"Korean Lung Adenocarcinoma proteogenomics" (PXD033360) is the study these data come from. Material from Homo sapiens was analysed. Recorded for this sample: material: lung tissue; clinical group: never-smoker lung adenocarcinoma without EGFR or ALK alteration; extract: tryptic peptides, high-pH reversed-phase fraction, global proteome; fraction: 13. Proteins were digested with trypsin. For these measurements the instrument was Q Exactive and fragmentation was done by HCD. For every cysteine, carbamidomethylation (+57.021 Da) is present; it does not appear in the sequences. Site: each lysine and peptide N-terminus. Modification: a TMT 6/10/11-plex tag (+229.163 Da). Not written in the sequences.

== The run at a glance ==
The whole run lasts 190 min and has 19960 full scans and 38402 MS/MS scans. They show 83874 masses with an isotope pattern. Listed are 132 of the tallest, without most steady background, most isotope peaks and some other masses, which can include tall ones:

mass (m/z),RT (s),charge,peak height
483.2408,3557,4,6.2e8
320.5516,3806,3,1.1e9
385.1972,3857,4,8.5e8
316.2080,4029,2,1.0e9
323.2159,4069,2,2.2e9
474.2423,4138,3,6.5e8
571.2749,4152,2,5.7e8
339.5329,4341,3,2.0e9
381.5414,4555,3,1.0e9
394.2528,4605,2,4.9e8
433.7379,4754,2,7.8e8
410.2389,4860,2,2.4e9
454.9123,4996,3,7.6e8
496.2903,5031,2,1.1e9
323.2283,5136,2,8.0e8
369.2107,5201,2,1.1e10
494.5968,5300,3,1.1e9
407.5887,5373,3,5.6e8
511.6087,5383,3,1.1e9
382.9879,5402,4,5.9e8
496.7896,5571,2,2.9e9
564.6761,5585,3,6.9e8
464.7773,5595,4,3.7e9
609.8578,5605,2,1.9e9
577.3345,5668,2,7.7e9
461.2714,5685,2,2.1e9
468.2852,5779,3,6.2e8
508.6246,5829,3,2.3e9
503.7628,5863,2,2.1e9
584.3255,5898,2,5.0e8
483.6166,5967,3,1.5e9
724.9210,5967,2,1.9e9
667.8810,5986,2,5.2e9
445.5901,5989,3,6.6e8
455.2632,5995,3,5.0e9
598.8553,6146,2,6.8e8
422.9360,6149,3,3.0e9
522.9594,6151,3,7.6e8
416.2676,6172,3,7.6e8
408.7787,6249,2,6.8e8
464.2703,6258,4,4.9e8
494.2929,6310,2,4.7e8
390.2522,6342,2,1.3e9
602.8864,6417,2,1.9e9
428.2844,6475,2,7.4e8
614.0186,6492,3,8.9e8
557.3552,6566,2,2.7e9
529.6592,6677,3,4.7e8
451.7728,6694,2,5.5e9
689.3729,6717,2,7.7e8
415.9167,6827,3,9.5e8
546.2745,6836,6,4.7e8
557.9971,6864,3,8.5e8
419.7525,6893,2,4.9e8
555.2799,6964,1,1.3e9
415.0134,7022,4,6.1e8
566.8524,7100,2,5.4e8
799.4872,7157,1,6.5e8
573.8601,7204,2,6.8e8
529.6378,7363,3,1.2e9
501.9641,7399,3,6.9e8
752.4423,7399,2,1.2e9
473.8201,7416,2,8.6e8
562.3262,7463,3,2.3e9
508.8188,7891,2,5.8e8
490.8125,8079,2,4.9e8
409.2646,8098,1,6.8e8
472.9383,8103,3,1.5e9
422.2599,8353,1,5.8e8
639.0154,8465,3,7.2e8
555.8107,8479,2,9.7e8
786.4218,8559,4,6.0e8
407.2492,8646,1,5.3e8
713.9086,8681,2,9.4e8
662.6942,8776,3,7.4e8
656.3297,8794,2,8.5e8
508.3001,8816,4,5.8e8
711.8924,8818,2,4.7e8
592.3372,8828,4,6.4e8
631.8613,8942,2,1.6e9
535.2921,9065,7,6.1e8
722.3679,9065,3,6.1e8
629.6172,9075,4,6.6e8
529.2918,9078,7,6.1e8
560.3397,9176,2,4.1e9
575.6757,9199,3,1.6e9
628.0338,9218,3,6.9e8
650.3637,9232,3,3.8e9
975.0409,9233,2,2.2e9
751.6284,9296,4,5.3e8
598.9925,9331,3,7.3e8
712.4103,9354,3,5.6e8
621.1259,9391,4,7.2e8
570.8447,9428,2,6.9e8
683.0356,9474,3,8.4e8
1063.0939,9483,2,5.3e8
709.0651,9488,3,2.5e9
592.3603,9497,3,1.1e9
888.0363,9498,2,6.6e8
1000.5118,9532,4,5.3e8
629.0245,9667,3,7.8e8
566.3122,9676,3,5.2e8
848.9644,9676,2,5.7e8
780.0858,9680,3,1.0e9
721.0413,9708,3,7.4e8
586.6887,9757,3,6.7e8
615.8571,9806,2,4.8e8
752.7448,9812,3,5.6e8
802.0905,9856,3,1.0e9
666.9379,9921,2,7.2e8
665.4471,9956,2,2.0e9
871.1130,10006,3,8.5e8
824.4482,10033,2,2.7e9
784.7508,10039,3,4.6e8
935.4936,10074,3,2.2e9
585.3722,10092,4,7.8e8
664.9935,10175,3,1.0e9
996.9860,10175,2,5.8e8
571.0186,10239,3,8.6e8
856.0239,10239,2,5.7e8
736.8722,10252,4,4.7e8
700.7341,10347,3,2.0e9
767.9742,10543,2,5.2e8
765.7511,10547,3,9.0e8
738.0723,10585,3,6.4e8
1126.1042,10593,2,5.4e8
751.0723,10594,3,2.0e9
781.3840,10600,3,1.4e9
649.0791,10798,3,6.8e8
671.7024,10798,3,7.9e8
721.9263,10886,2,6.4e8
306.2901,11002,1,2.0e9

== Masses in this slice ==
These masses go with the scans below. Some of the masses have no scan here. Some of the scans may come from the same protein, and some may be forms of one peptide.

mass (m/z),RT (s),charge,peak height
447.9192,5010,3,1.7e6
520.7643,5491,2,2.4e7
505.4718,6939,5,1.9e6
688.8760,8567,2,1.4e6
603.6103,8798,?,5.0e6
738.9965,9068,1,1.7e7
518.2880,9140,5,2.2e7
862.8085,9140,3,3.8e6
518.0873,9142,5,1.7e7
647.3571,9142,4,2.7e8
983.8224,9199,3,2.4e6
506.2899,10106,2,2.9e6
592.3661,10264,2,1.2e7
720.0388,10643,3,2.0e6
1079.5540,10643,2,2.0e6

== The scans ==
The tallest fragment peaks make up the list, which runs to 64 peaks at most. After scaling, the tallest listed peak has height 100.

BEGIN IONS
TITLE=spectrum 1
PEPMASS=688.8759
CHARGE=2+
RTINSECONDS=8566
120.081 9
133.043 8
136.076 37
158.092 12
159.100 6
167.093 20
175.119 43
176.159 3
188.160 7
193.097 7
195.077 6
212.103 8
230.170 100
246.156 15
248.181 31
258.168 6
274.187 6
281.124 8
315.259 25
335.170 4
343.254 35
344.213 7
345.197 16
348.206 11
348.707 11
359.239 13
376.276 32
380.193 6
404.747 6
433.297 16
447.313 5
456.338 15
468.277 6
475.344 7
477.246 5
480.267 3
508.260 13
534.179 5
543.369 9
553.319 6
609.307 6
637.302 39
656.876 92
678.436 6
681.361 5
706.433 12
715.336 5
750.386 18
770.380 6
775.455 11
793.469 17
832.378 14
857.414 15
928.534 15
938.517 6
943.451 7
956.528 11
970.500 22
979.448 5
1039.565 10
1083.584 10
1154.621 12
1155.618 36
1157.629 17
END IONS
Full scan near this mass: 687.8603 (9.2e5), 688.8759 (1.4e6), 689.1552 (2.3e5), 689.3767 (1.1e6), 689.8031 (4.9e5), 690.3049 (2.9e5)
Fragment matches:
* 175.119 = y1 +R
* 274.187 = y2 +V
* 343.254 = b1 +L
* 456.338 = b2 +I
* 543.369 = b3 +S
* 706.433 = b4 +Y
* 793.469 = b5 +S
* 956.528 = b6 +Y
* 158.092 = y1-NH3
* 770.380 = y6-CH4SO
* 857.414 = y7-CH4SO
* 970.500 = y8-CH4SO
* 775.455 = b5-H2O
* 938.517 = b6-H2O
* 1039.565 = b7-CH4SO
* 315.259 = a1
* 678.436 = a4
* 928.534 = a6
* 656.876 = parent-CH4SO++
* 136.076 = immonium Y
* 230.170 = whole tag
Match: LISYSYM(+15.99)VR
Estimated confidence: 99%
Close rivals: none in contention
Protein: Epoxide hydrolase 1 (EPHX1, P07099)

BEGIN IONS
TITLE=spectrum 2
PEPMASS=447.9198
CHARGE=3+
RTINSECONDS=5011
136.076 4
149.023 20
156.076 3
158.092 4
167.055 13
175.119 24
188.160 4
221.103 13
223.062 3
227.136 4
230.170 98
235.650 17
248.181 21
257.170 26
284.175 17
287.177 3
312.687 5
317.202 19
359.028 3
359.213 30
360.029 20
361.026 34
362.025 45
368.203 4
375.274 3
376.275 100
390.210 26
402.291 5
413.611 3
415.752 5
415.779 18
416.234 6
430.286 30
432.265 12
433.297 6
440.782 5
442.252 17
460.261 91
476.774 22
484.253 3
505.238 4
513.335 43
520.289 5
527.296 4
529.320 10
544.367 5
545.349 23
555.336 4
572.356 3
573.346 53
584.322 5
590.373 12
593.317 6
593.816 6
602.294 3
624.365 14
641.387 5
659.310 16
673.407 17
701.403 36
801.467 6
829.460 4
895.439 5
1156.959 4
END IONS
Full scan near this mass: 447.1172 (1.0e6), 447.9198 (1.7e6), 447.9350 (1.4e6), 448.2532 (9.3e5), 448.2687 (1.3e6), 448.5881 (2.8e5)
Fragment matches:
* 175.119 = y1 +R
* 390.210 = y3 +SQ
* 505.238 = y4 +D
* 602.294 = y5 +P
* 659.310 = y6 +G
* 317.202 = b1 +S
* 430.286 = b2 +L
* 476.774 = b7++
* 520.289 = b8++ +S
* 584.322 = b9++ +Q
* 158.092 = y1-NH3
* 895.439 = y8-NH3
* 402.291 = a2
* 230.170 = whole tag
Match: SLPRGPDSQR
Estimated confidence: 99%
Close rivals: none in contention
Protein: Matrix-remodeling-associated protein 5 (MXRA5, Q9NR99)

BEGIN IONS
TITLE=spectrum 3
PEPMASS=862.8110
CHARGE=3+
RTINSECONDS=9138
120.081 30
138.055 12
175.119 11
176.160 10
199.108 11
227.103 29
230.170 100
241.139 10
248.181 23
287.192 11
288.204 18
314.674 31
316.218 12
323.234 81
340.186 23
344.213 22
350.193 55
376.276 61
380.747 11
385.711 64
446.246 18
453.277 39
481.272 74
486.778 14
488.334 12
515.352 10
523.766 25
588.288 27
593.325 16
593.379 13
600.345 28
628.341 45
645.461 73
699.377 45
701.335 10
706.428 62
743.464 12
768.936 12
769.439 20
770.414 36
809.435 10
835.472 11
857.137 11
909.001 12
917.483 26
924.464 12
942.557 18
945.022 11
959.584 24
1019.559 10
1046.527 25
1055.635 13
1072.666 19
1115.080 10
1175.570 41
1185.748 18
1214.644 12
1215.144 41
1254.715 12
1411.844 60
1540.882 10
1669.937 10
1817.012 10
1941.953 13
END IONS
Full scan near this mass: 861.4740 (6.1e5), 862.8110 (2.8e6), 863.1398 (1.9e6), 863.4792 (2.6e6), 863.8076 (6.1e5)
Fragment matches:
* 376.276 = y1 +K
* 645.461 = y3 +IR
* 323.234 = y3++
* 380.747 = y4++ +D
* 959.584 = y6 +AQ
* 1072.666 = y7 +L
* 1185.748 = y8 +L
* 593.379 = y8++
* 1411.844 = y10 +PE
* 706.428 = y10++
* 1540.882 = y11 +E
* 1669.937 = y12 +E
* 835.472 = y12++
* 1817.012 = y13 +F
* 909.001 = y13++
* 287.192 = b1 +G
* 344.213 = b2 +G
* 481.272 = b3 +H
* 241.139 = b3++
* 628.341 = b4 +F
* 314.674 = b4++
* 699.377 = b5 +A
* 350.193 = b5++
* 770.414 = b6 +A
* 385.711 = b6++
* 917.483 = b7 +F
* 1046.527 = b8 +E
* 523.766 = b8++
* 1175.570 = b9 +E
* 588.288 = b9++
* 701.335 = b11++ +PE
* 1941.953 = b16
* 515.352 = y2-NH3
* 743.464 = y4-NH3
* 942.557 = y6-NH3
* 1055.635 = y7-NH3
* 316.218 = a2
* 453.277 = a3
* 600.345 = a4
* 857.137 = parent-NH3+++
* 199.108 = int EP-CO
* 227.103 = int EP
* 340.186 = int PEL
* 120.081 = immonium F
* 230.170 = whole tag
Match: GGHFAAFEEPELLAQDIRK
Estimated confidence: 99%
Close rivals: none in contention
Protein: Epoxide hydrolase 1 (EPHX1, P07099)

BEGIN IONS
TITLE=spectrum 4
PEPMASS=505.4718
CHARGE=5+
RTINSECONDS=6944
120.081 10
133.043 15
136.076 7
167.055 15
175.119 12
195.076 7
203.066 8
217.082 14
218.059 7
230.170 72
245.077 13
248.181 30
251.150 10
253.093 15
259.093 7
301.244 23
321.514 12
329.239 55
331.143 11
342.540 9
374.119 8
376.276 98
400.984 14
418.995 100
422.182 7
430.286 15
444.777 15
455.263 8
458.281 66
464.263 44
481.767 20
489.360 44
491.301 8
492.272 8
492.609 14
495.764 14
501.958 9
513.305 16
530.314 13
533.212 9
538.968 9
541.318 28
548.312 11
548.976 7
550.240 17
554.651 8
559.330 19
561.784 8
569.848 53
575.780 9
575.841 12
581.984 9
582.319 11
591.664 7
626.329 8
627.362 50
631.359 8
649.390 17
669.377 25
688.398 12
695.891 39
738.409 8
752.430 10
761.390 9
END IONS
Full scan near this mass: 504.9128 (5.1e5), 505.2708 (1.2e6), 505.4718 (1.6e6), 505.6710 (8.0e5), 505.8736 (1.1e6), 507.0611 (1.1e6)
Fragment matches:
* 376.276 = y1 +K
* 491.301 = y2 +D
* 444.777 = y5++ +QRI
* 513.305 = y6++ +H
* 342.540 = y6+++
* 569.848 = y7++ +L
* 627.362 = y8++ +D
* 695.891 = y9++ +H
* 464.263 = y9+++
* 752.430 = y10++ +I
* 501.958 = y10+++
* 626.329 = y13+++ +DEE
* 329.239 = b1 +V
* 458.281 = b2 +E
* 559.330 = b3 +T
* 761.390 = b5 +SD
* 541.318 = b3-H2O
* 301.244 = a1
* 430.286 = a2
* 203.066 = int SD
* 217.082 = int DE-CO
* 245.077 = int DE
* 251.150 = int IH
* 253.093 = int HD
* 259.093 = int EE
* 374.119 = int DEE
* 230.170 = whole tag
Match: VETSDEEIHDLHQRIDK at M+1
Estimated confidence: 99%
Close rivals: none in contention
Protein: Epoxide hydrolase 1 (EPHX1, P07099)

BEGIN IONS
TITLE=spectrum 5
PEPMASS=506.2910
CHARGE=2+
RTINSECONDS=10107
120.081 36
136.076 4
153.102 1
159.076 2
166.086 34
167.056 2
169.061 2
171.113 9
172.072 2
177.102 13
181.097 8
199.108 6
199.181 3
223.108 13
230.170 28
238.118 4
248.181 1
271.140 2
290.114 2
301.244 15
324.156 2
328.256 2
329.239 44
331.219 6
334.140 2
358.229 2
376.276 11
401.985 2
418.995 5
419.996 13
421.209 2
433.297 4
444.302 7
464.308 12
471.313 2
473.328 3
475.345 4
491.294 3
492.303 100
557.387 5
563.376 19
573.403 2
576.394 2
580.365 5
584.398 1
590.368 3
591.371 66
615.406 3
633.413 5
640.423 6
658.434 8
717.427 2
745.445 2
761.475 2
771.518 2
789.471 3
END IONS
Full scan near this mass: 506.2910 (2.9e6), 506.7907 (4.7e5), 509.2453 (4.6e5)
Fragment matches:
* 166.086 = y1 +F
* 223.108 = y2 +G
* 324.156 = y3 +T
* 421.209 = y4 +P
* 329.239 = b1 +V
* 492.303 = b2 +Y
* 591.371 = b3 +V
* 789.471 = b5 +PT
* 301.244 = a1
* 464.308 = a2
* 563.376 = a3
* 761.475 = a5
* 159.076 = int TG
* 171.113 = int PT-CO
* 181.097 = int PT-H2O
* 199.108 = int PT
* 120.081 = immonium F
* 136.076 = immonium Y
* 230.170 = whole tag
Match: VYVPTGF
Estimated confidence: 98%
Close rivals: none in contention
Protein: Epoxide hydrolase 1 (EPHX1, P07099)

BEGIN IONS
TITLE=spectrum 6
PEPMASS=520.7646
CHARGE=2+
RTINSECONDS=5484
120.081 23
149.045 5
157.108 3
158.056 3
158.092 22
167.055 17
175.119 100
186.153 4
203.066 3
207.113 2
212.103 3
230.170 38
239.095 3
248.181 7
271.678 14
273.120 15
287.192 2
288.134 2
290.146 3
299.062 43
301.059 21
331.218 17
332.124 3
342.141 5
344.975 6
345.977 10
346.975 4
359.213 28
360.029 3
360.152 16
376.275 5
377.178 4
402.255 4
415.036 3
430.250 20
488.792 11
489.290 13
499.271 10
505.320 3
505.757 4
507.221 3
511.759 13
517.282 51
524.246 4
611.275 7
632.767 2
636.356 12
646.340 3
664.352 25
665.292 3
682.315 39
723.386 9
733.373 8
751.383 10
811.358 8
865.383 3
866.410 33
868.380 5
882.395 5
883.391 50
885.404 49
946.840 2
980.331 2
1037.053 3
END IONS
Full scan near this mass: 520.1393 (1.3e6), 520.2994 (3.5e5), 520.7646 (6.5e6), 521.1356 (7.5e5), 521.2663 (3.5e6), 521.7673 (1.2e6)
Fragment matches:
* 175.119 = y1 +R
* 290.146 = y2 +D
* 377.178 = y3 +S
* 524.246 = y4 +F
* 611.275 = y5 +S
* 682.315 = y6 +A
* 359.213 = b1 +E
* 430.250 = b2 +A
* 517.282 = b3 +S
* 664.352 = b4 +F
* 751.383 = b5 +S
* 866.410 = b6 +D
* 157.108 = y1-H2O
* 158.092 = y1-NH3
* 273.120 = y2-NH3
* 360.152 = y3-NH3
* 507.221 = y4-NH3
* 665.292 = y6-NH3
* 499.271 = b3-H2O
* 646.340 = b4-H2O
* 733.373 = b5-H2O
* 331.218 = a1
* 402.255 = a2
* 489.290 = a3
* 636.356 = a4
* 723.386 = a5
* 511.759 = parent-H2O++
* 203.066 = int SD
* 120.081 = immonium F
* 230.170 = whole tag
Match: EASFSDR
Estimated confidence: 99%
Close rivals: none in contention
Protein: Matrix-remodeling-associated protein 5 (MXRA5, Q9NR99)

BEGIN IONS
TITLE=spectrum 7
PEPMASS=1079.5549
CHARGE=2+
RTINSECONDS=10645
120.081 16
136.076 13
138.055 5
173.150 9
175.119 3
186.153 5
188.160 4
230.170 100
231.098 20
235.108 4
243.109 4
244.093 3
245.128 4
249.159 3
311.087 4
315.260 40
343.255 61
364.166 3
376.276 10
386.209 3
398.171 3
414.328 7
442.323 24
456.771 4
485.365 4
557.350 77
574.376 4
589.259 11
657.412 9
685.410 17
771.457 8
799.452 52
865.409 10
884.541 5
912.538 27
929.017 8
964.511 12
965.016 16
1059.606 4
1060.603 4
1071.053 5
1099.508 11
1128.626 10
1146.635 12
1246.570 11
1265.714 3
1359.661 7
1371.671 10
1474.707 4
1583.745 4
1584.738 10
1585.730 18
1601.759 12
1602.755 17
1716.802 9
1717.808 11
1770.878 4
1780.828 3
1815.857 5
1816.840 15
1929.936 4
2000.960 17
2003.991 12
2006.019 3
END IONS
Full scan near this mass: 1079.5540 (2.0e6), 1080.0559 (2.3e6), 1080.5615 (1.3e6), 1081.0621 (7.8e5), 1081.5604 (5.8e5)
Fragment matches:
* 231.098 = y2 +PD
* 589.259 = y5 +SRD
* 865.409 = y7 +YL
* 1099.508 = y9 +SF
* 1246.570 = y10 +F
* 1359.661 = y11 +I
* 1601.759 = y13 +QN
* 1716.802 = y14 +D
* 1815.857 = y15 +V
* 343.255 = b1 +L
* 442.323 = b2 +V
* 557.350 = b3 +D
* 685.410 = b4 +Q
* 799.452 = b5 +N
* 912.538 = b6 +I
* 1059.606 = b7 +F
* 1146.635 = b8 +S
* 964.511 = b14++
* 1583.745 = y13-H2O
* 1584.738 = y13-NH3
* 1128.626 = b8-H2O
* 315.260 = a1
* 414.328 = a2
* 657.412 = a4
* 771.457 = a5
* 884.541 = a6
* 1071.053 = parent-NH3++
* 235.108 = int FS
* 243.109 = int QN
* 244.093 = int DQ
* 398.171 = int SFY
* 120.081 = immonium F
* 136.076 = immonium Y
* 230.170 = whole tag
* 965.016 = b14++ isotope
* 1060.603 = b7 isotope
* 1585.730 = y13-NH3 isotope
* 1602.755 = y13 isotope
* 1717.808 = y14 isotope
Match: LVDQNIFSFYLSRDPD
Estimated confidence: 99%
Close rivals: none in contention
Protein: Cathepsin D (CTSD, P07339)

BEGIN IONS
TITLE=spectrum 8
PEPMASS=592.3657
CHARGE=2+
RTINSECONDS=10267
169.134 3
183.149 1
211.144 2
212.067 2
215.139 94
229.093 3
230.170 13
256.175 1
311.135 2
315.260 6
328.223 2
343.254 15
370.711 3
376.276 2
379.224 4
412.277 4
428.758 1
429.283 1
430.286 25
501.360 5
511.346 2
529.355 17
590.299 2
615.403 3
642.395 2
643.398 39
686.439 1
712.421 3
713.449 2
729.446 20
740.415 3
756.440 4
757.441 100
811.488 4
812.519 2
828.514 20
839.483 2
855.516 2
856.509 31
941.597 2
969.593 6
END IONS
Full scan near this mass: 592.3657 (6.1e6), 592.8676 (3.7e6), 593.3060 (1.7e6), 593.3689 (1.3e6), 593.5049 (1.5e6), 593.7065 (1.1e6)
Fragment matches:
* 215.139 = y2 +PV
* 328.223 = y3 +L
* 343.254 = b1 +I
* 430.286 = b2 +S
* 529.355 = b3 +V
* 643.398 = b4 +N
* 757.441 = b5 +N
* 856.509 = b6 +V
* 969.593 = b7 +L
* 412.277 = b2-H2O
* 511.346 = b3-H2O
* 740.415 = b5-NH3
* 839.483 = b6-NH3
* 315.260 = a1
* 501.360 = a3
* 615.403 = a4
* 729.446 = a5
* 828.514 = a6
* 941.597 = a7
* 183.149 = int LP-CO
* 211.144 = int LP
* 229.093 = int NN
* 230.170 = whole tag
Match: ISVNNVLPV
Estimated confidence: 99%
Close rivals: none in contention
Protein: Cathepsin D (CTSD, P07339)

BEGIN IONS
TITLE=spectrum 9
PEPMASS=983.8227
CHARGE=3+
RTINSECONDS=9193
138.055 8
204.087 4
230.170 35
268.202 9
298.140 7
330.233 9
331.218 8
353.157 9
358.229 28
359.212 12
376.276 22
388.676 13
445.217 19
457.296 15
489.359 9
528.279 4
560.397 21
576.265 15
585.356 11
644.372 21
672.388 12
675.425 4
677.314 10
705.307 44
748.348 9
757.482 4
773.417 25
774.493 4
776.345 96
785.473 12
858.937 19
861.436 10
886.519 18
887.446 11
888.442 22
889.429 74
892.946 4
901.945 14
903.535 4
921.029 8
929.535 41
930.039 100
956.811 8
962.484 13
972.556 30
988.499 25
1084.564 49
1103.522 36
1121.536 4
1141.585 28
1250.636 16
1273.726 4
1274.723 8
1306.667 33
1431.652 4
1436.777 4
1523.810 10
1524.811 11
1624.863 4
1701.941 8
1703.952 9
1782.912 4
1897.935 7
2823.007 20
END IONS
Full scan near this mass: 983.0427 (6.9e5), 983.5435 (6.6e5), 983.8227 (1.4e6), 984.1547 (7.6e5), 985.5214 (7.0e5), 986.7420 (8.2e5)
Fragment matches:
* 644.372 = y5
* 773.417 = y6 +E
* 888.442 = y7 +D
* 1084.564 = y9 +PV
* 1141.585 = y10 +G
* 359.212 = b1 +E
* 576.265 = b3 +GC
* 705.307 = b4 +E
* 776.345 = b5 +A
* 889.429 = b6 +I
* 988.499 = b7 +V
* 1103.522 = b8 +D
* 528.279 = y4-NH3
* 1436.777 = y13-CH4SO
* 1523.810 = y14-CH4SO
* 1624.863 = y15-CH4SO
* 1782.912 = y17-CH4SO
* 1431.652 = b12-H2O
* 331.218 = a1
* 677.314 = a4
* 748.348 = a5
* 861.436 = a6
* 962.484 = parent-CH4SO+++
* 230.170 = whole tag
* 1524.811 = y14-CH4SO isotope
Match: EGCEAIVDTGTSLM(+15.99)VGPVDEVRELQ
Estimated confidence: 90%
Close rivals: none in contention
Protein: Cathepsin D (CTSD, P07339)

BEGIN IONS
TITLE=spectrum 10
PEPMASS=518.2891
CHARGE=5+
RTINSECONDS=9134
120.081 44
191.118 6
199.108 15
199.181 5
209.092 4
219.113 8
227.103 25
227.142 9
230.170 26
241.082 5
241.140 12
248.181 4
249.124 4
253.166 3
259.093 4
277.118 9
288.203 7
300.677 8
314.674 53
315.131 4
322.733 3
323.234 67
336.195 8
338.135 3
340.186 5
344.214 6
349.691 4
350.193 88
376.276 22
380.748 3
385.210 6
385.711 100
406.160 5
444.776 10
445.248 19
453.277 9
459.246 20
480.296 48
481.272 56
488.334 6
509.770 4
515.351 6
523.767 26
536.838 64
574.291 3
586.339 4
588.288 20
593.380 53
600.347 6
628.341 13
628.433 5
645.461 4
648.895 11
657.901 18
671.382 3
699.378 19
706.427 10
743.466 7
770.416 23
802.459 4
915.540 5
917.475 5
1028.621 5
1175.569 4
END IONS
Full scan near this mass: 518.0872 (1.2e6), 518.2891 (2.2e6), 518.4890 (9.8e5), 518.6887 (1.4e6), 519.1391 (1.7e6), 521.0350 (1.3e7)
Fragment matches:
* 376.276 = y1 +K
* 645.461 = y3 +IR
* 323.234 = y3++
* 380.748 = y4++ +D
* 444.776 = y5++ +Q
* 480.296 = y6++ +A
* 536.838 = y7++ +L
* 593.380 = y8++ +L
* 657.901 = y9++ +E
* 706.427 = y10++ +P
* 344.214 = b2 +GG
* 481.272 = b3 +H
* 241.140 = b3++
* 628.341 = b4 +F
* 314.674 = b4++
* 699.378 = b5 +A
* 350.193 = b5++
* 770.416 = b6 +A
* 385.711 = b6++
* 917.475 = b7 +F
* 459.246 = b7++
* 523.767 = b8++ +E
* 1175.569 = b9 +E
* 588.288 = b9++
* 515.351 = y2-NH3
* 628.433 = y3-NH3
* 743.466 = y4-NH3
* 648.895 = y9-H2O++
* 453.277 = a3
* 600.347 = a4
* 671.382 = a5
* 191.118 = int FA-CO
* 199.108 = int EP-CO
* 209.092 = int EP-H2O
* 219.113 = int FA
* 227.103 = int EP
* 241.082 = int EE-H2O
* 249.124 = int FE-CO
* 259.093 = int EE
* 277.118 = int FE
* 315.131 = int AQD
* 340.186 = int PEL
* 406.160 = int FEE
* 120.081 = immonium F
* 230.170 = whole tag
Match: GGHFAAFEEPELLAQDIRK at M+1
Estimated confidence: 99%
Close rivals: none in contention
Protein: Epoxide hydrolase 1 (EPHX1, P07099)

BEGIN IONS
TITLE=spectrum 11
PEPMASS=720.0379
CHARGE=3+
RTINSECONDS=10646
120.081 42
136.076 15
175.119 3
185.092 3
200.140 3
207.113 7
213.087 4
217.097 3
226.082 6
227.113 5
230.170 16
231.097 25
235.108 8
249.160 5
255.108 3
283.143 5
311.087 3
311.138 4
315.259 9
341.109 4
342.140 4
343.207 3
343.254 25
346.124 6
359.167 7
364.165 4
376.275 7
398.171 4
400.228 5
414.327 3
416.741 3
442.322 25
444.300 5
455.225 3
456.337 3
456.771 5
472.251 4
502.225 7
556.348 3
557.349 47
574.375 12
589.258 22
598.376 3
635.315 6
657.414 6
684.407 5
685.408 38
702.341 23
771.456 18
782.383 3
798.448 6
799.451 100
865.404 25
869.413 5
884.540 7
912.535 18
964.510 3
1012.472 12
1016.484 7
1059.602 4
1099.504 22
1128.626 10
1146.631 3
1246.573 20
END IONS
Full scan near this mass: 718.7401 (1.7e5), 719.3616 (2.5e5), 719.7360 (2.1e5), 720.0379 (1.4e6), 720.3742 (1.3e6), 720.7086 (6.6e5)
Same neutral mass as scan 7, at another charge and at about the same time. The peaks in common include that scan's b7, b8, b14++, y2, y5, y7, y9 and y10.
Fragment matches:
* 231.097 = y2 +PD
* 346.124 = y3 +D
* 502.225 = y4 +R
* 589.258 = y5 +S
* 702.341 = y6 +L
* 865.404 = y7 +Y
* 1012.472 = y8 +F
* 1099.504 = y9 +S
* 1246.573 = y10 +F
* 343.254 = b1 +L
* 442.322 = b2 +V
* 557.349 = b3 +D
* 685.408 = b4 +Q
* 799.451 = b5 +N
* 912.535 = b6 +I
* 1059.602 = b7 +F
* 1146.631 = b8 +S
* 964.510 = b14++
* 213.087 = y2-H2O
* 1128.626 = b8-H2O
* 315.259 = a1
* 414.327 = a2
* 657.414 = a4
* 771.456 = a5
* 884.540 = a6
* 207.113 = int FS-CO
* 217.097 = int FS-H2O
* 235.108 = int FS
* 283.143 = int FY-CO
* 311.138 = int FY
* 359.167 = int SRD
* 398.171 = int SFY
* 472.251 = int LSRD
* 120.081 = immonium F
* 136.076 = immonium Y
* 230.170 = whole tag
Match: LVDQNIFSFYLSRDPD
Estimated confidence: 99%
Close rivals: none in contention
Protein: Cathepsin D (CTSD, P07339)

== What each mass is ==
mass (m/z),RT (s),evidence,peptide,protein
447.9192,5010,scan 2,SLPRGPDSQR,MXRA5
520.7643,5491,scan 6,EASFSDR,MXRA5
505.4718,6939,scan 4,VETSDEEIHDLHQRIDK at M+1,EPHX1
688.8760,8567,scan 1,LISYSYM(+15.99)VR,EPHX1
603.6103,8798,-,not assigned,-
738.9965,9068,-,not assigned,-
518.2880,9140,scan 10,GGHFAAFEEPELLAQDIRK at M+1,EPHX1
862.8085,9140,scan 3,GGHFAAFEEPELLAQDIRK,EPHX1
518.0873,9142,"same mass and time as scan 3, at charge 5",GGHFAAFEEPELLAQDIRK,EPHX1
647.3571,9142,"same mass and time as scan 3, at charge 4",GGHFAAFEEPELLAQDIRK,EPHX1
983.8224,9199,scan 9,EGCEAIVDTGTSLM(+15.99)VGPVDEVRELQ,CTSD
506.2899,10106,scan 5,VYVPTGF,EPHX1
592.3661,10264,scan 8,ISVNNVLPV,CTSD
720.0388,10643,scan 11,LVDQNIFSFYLSRDPD,CTSD
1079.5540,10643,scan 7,LVDQNIFSFYLSRDPD,CTSD

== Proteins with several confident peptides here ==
- Scans 1, 3, 4, 5 and 10: 4 peptides of Epoxide hydrolase 1 (EPHX1, P07099). These scans cover residues 53-69, 392-398 and 420-447 of its 455 residues.
- Scans 2 and 6: 2 peptides of Matrix-remodeling-associated protein 5 (MXRA5, Q9NR99). These scans cover residues 1585-1594 and 2014-2020 of its 2828 residues.
- Scans 7, 8, 9 and 11: 3 peptides of Cathepsin D (CTSD, P07339). These scans cover residues 206-214, 223-238 and 288-312 of its 412 residues.